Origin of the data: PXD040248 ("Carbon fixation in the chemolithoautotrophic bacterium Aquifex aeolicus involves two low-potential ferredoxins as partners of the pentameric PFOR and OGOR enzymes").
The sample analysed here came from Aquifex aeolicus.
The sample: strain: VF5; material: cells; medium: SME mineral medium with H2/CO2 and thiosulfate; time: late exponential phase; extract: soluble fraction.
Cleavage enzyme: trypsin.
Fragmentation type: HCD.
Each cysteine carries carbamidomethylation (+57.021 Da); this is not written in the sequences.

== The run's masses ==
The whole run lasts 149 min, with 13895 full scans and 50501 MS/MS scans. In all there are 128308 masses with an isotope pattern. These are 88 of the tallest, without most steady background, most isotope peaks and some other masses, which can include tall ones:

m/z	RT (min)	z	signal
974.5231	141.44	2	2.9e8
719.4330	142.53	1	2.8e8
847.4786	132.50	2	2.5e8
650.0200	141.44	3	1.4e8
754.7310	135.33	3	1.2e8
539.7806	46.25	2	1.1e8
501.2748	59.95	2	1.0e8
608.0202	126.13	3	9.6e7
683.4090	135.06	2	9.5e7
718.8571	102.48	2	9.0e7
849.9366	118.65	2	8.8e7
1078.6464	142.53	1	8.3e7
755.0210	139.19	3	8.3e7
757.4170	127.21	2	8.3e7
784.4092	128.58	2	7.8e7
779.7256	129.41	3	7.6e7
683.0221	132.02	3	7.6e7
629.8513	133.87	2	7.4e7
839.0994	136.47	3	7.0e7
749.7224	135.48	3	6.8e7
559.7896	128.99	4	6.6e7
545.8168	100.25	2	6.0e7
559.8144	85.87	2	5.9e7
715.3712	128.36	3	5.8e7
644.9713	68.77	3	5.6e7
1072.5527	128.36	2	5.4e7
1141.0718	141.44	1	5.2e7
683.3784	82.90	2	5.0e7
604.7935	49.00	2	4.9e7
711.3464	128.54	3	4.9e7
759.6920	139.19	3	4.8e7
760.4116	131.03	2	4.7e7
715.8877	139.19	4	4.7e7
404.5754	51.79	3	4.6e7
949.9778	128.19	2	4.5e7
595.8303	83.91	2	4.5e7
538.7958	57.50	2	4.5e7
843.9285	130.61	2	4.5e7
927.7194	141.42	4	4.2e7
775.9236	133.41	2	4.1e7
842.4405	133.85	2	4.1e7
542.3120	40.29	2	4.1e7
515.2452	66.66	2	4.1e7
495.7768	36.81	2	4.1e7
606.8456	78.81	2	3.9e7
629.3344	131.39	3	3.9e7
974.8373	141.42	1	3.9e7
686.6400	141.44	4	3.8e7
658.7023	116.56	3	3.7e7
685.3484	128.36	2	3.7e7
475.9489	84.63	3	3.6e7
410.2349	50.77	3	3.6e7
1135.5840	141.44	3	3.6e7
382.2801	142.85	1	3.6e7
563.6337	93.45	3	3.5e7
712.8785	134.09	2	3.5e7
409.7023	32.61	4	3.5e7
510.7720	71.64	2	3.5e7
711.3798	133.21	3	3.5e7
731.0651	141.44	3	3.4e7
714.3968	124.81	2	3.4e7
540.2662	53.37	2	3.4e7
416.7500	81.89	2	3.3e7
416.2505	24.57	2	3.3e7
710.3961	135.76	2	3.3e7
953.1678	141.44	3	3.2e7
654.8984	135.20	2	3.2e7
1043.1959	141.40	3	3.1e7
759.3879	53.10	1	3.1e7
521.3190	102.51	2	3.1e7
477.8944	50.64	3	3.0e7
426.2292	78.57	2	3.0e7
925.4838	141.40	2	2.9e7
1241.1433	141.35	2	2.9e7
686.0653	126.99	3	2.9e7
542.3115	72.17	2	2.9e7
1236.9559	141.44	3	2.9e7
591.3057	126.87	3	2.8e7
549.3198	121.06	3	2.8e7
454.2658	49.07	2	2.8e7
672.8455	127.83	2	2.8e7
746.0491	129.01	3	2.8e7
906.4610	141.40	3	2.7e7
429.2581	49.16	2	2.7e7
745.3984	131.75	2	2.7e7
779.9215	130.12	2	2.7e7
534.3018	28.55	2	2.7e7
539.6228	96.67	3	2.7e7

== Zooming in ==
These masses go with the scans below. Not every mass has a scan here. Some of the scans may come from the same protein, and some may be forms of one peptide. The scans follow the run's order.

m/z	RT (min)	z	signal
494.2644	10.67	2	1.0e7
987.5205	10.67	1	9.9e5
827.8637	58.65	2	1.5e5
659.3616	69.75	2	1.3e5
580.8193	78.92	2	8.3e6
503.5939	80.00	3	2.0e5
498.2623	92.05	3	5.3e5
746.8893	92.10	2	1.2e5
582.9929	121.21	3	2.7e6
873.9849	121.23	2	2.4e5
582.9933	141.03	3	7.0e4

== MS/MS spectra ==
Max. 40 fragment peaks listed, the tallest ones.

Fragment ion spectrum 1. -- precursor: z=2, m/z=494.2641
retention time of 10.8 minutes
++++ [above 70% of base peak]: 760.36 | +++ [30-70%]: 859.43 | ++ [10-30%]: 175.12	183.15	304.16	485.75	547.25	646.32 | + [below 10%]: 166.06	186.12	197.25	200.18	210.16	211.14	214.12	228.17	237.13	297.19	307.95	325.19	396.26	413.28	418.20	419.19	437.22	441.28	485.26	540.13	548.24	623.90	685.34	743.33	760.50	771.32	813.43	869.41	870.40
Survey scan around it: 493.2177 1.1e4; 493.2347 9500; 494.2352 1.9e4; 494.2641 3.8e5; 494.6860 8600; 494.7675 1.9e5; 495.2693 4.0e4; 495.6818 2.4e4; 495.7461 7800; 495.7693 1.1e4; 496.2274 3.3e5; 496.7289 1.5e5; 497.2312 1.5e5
Fragment annotation:
y1 +R 175.12
y2 +E 304.16
y3 +N 418.20
y4 +E 547.25
y5 +V 646.32
y6 +N 760.36
y7 +V 859.43
b2 +KV 228.17
b4 +NV 441.28
y6-NH3 743.33
b2-H2O 210.16
b2-NH3 211.14
b3-NH3 325.19
a2 200.18
a4 413.28
precursor-H2O++ 485.26
precursor-NH3++ 485.75
VN-CO internal 186.12
VN internal 214.12
What it could be: {"KVNVENER": "99%"}
Protein: Flavocytochrome C sulfide dehydrogenase (dhsU, O66598)

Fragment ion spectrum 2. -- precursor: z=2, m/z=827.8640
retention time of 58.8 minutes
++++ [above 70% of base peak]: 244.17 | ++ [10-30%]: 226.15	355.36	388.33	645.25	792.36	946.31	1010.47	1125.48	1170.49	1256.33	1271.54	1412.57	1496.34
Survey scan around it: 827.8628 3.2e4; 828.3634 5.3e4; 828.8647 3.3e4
Fragment annotation:
y2 +PK 244.17
y9 1010.47
y10 +C 1170.49
y11 +T 1271.54
y14++ +PTN 792.36
b6 645.25
b10 1125.48
y2-H2O 226.15
What it could be: {"APTNTCYSMVNGDPK": "90%"}
Protein: Flavocytochrome C sulfide dehydrogenase (dhsU, O66598)

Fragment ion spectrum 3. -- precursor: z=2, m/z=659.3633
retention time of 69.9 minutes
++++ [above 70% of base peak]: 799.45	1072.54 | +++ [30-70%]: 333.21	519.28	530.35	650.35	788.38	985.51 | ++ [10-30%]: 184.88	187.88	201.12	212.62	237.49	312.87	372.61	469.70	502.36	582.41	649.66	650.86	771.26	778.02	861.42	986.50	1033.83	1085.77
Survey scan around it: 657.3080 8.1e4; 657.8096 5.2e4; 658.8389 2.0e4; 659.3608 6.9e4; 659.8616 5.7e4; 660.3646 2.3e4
Fragment annotation:
y3 +SVK 333.21
y5 +AN(+0.98) 519.28
y8 +PGD 788.38
b4 530.35
b7 +PGD 799.45
b9 +AN(+0.98) 985.51
b10 +S 1072.54
precursor-H2O++ 650.35
What it could be: {"RIFIPGDAN(+0.98)SVK": "75%"}
Protein: Flavocytochrome C sulfide dehydrogenase (dhsU, O66598), if the peptide is right

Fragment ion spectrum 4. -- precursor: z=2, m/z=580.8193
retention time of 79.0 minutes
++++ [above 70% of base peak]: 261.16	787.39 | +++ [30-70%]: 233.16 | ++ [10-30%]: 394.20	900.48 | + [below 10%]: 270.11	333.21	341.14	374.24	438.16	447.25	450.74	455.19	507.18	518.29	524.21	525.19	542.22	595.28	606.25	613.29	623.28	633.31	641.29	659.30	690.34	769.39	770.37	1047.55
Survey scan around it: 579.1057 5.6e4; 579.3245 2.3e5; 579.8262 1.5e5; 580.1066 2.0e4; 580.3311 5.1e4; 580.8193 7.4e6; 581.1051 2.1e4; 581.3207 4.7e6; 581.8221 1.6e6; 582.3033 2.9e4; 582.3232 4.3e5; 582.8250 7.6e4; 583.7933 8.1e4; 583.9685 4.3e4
Fragment annotation:
y3 +SVK 333.21
y4 +N 447.25
y5 +A 518.29
y6 +D 633.31
y7 +G 690.34
y8 +P 787.39
y8++ 394.20
y9 +I 900.48
y9++ 450.74
y10 +F 1047.55
b2 +IF 261.16
b3 +I 374.24
y8-H2O 769.39
y8-NH3 770.37
a2 233.16
PGD internal 270.11
PGDA internal 341.14
PGDAN internal 455.19
PGDANS internal 542.22
What it could be: {"IFIPGDANSVK": "99%"}
Protein: Flavocytochrome C sulfide dehydrogenase (dhsU, O66598)

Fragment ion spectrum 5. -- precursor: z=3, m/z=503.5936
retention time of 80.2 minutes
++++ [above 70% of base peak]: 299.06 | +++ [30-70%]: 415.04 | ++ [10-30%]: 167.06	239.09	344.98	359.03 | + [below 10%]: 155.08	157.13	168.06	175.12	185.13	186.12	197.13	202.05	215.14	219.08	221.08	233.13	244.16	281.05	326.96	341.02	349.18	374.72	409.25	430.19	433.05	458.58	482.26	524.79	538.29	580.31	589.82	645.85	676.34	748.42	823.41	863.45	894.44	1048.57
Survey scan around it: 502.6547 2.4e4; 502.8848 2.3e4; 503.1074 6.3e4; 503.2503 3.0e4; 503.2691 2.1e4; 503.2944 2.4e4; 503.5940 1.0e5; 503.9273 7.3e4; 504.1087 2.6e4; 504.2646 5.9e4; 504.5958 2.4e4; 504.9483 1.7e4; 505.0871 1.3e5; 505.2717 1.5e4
Fragment annotation:
y3 +YVK 409.25
y4 +E 538.29
y6 +PL 748.42
y6++ 374.72
y7 +D 863.45
y9 +GK 1048.57
y9++ 524.79
y11++ +IE 645.85
b2 +AM(+15.99) 219.08
y10-H2O++ 580.31
b2-CH4SO 155.08
precursor-CH4SO+++ 482.26
What it could be: {"AM(+15.99)IEGKDPLEYVK": "90%"}
Protein: Flavocytochrome C sulfide dehydrogenase (dhsU, O66598)

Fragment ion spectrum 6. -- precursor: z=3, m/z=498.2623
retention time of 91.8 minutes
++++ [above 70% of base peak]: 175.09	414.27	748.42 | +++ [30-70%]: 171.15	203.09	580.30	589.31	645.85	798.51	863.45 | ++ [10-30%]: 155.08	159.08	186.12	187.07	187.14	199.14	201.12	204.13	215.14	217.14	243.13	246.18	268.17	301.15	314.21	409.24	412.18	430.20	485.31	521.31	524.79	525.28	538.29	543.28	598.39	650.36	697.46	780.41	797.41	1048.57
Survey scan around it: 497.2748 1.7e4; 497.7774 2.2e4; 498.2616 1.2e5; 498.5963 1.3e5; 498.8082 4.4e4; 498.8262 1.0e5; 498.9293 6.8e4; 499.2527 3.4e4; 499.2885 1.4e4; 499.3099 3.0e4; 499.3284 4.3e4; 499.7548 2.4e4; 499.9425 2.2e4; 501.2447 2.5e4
Against scan 5, the neutral mass is about 15.99 Da lighter. The peaks in common include scan 5's y3, y4, y6, y7, y9, y9++ and y11++. Shifted by that mass: scan 5's b2 to 203.09.
Fragment annotation:
y2 +VK 246.18
y3 +Y 409.24
y4 +E 538.29
y6 +PL 748.42
y7 +D 863.45
y9 +GK 1048.57
y9++ 524.79
y10++ +E 589.31
y11++ +I 645.85
b2 +AM 203.09
y10-H2O++ 580.30
a2 175.09
EG-CO internal 159.08
GK internal 186.12
EG internal 187.07
IE-CO internal 215.14
IE internal 243.13
GKD internal 301.15
EGKD internal 430.20
What it could be: {"AMIEGKDPLEYVK": "99%"}
Protein: Flavocytochrome C sulfide dehydrogenase (dhsU, O66598)
Probable second peptide in the scan: VVSLIAPIGK (2+), giving b2 199.14, y2 204.13, y4 414.27, y5 485.31, y6 598.39, y8 798.51

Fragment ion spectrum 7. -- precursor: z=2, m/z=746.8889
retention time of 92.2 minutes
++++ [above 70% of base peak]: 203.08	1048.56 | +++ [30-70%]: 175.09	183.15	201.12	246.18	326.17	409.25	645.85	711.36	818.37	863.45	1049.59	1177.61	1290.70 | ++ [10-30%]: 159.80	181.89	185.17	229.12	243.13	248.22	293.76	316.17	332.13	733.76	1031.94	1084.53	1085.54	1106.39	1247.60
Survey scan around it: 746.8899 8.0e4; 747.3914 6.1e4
Same neutral mass as scan 6, at another charge and at about the same time. Recurring here: scan 6's b2, y2, y3, y7, y9 and y11++.
Fragment annotation:
y2 +VK 246.18
y3 +Y 409.25
y7 863.45
y9 +GK 1048.56
y10 +E 1177.61
y11 +I 1290.70
y11++ 645.85
y12++ +M 711.36
b2 +AM 203.08
b3 +I 316.17
b10 1084.53
b11 +Y 1247.60
a2 175.09
IE internal 243.13
DPL internal 326.17
b10 isotope 1085.54
What it could be: {"AMIEGKDPLEYVK": "98%"}
Protein: Flavocytochrome C sulfide dehydrogenase (dhsU, O66598)

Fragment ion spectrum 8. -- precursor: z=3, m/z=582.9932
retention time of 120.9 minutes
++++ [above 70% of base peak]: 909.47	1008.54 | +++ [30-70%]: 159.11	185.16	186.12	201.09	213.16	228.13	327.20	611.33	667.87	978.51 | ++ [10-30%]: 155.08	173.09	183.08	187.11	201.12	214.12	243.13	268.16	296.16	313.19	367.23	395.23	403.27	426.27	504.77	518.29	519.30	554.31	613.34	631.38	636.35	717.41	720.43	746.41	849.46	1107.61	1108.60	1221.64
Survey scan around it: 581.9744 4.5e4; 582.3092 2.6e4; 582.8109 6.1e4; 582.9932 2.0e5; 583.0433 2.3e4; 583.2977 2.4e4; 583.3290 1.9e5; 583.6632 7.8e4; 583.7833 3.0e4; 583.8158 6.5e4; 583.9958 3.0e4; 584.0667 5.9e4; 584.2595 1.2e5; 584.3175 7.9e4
Fragment annotation:
y3 +KQK 403.27
y4 +D 518.29
y5 +I 631.38
y6 +D 746.41
y7 +Y 909.47
y8 +V 1008.54
y8++ 504.77
y9 +V 1107.61
y9++ 554.31
y10 +N 1221.64
y10++ 611.33
y11++ +I 667.87
y12++ +V 717.41
b2 +EA 201.09
b2-H2O 183.08
b3-H2O 296.16
b4-H2O 395.23
a2 173.09
IV-CO internal 185.16
NV-CO internal 186.12
IV internal 213.16
NV internal 214.12
IN internal 228.13
NVV internal 313.19
VIN internal 327.20
VINV internal 426.27
What it could be: {"EAIVINVVYDIDKQK": "99%"}
Protein: Flavocytochrome C sulfide dehydrogenase (dhsU, O66598)

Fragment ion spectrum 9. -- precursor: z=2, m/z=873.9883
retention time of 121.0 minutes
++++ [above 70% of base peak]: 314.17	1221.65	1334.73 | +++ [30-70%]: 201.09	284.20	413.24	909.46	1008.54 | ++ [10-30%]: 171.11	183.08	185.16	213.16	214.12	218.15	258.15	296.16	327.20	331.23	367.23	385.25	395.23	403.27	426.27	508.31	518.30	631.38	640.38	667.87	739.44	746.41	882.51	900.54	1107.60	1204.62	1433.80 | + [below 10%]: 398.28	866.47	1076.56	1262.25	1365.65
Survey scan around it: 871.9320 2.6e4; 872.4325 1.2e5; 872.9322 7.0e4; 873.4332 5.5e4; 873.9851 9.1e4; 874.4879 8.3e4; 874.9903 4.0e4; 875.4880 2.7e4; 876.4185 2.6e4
The same neutral mass as scan 8, at another charge and at about the same time. Recurring here: that scan's y4, y5, y6, y7, y8, y9, y10 and y11++.
Fragment annotation:
y3 +KQK 403.27
y4 +D 518.30
y5 +I 631.38
y6 +D 746.41
y7 +Y 909.46
y8 +V 1008.54
y9 +V 1107.60
y10 +N 1221.65
y11 +I 1334.73
y11++ 667.87
y12 +V 1433.80
b2 +EA 201.09
b3 +I 314.17
b4 +V 413.24
b7 +INV 739.44
y2-NH3 258.15
y10-NH3 1204.62
b2-H2O 183.08
b3-H2O 296.16
b4-H2O 395.23
b5-H2O 508.31
a4 385.25
IV-CO internal 185.16
IV internal 213.16
NV internal 214.12
AIV internal 284.20
VIN internal 327.20
VINV internal 426.27
What it could be: {"EAIVINVVYDIDKQK": "99%"}
Protein: Flavocytochrome C sulfide dehydrogenase (dhsU, O66598)

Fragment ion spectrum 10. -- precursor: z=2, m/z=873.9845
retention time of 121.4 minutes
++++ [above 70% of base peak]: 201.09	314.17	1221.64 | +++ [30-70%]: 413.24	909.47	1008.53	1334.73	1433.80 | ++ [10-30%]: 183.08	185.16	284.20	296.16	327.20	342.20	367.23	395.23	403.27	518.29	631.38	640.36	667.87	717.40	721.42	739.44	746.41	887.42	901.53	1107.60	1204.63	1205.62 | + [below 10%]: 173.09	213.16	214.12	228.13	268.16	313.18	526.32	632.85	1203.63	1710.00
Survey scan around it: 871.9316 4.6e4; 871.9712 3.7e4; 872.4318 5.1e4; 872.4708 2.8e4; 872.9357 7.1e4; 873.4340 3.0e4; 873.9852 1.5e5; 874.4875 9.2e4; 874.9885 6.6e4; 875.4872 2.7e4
The same neutral mass as scan 8, in a different charge state. Shared peaks include scan 8's y5, y6, y7, y8, y9, y10, y11++ and y12++.
Fragment annotation:
y3 +KQK 403.27
y4 +D 518.29
y5 +I 631.38
y6 +D 746.41
y7 +Y 909.47
y8 +V 1008.53
y9 +V 1107.60
y10 +N 1221.64
y11 +I 1334.73
y11++ 667.87
y12 +V 1433.80
y12++ 717.40
b2 +EA 201.09
b3 +I 314.17
b4 +V 413.24
b5 +I 526.32
b6 +N 640.36
b7 +V 739.44
y10-H2O 1203.63
y10-NH3 1204.63
b2-H2O 183.08
b3-H2O 296.16
b4-H2O 395.23
b7-H2O 721.42
a2 173.09
IV-CO internal 185.16
IV internal 213.16
NV internal 214.12
IN internal 228.13
AIV internal 284.20
NVV internal 313.18
VIN internal 327.20
What it could be: {"EAIVINVVYDIDKQK": "99%"}
Protein: Flavocytochrome C sulfide dehydrogenase (dhsU, O66598)

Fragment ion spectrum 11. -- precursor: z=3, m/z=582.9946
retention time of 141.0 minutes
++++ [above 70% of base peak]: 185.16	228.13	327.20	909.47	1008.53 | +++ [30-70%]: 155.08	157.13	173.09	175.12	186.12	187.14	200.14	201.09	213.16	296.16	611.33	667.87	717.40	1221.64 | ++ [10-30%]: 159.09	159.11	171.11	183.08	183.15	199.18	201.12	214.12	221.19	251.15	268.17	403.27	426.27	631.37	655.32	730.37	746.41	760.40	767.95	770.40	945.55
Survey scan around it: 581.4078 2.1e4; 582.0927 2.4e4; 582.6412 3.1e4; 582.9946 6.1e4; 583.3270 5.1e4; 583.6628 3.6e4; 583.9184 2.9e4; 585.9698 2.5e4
Same neutral mass as scan 9, in a different charge state, but 20 min later. Shared peaks include that scan's b2, y3, y5, y6, y7, y8, y10 and y11++.
Fragment annotation:
y3 +KQK 403.27
y5 +ID 631.37
y6 +D 746.41
y7 +Y 909.47
y8 +V 1008.53
y10 +NV 1221.64
y10++ 611.33
y11++ +I 667.87
y12++ +V 717.40
b2 +EA 201.09
b2-H2O 183.08
b3-H2O 296.16
a2 173.09
VIN internal 327.20
What it could be: {"EAIVINVVYDIDKQK": "99%"}
Protein: Flavocytochrome C sulfide dehydrogenase (dhsU, O66598)

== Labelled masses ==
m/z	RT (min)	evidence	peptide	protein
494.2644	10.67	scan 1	KVNVENER	dhsU
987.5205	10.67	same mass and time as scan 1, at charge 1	KVNVENER	dhsU
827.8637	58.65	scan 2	APTNTCYSMVNGDPK	dhsU
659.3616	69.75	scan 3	RIFIPGDAN(+0.98)SVK (uncertain)	dhsU, if the peptide is right
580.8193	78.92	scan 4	IFIPGDANSVK	dhsU
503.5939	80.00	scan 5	AM(+15.99)IEGKDPLEYVK	dhsU
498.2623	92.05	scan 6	AMIEGKDPLEYVK	dhsU
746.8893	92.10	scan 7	AMIEGKDPLEYVK	dhsU
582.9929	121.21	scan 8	EAIVINVVYDIDKQK	dhsU
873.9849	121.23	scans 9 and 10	EAIVINVVYDIDKQK	dhsU
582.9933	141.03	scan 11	EAIVINVVYDIDKQK	dhsU

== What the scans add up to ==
- Scans 1, 2, 4, 5, 6, 7, 8, 9, 10 and 11: 5 peptides of Flavocytochrome C sulfide dehydrogenase (dhsU, O66598). These scans cover residues 326-336, 359-401 and 408-415 of its 436 residues. Scan 3 may belong here too.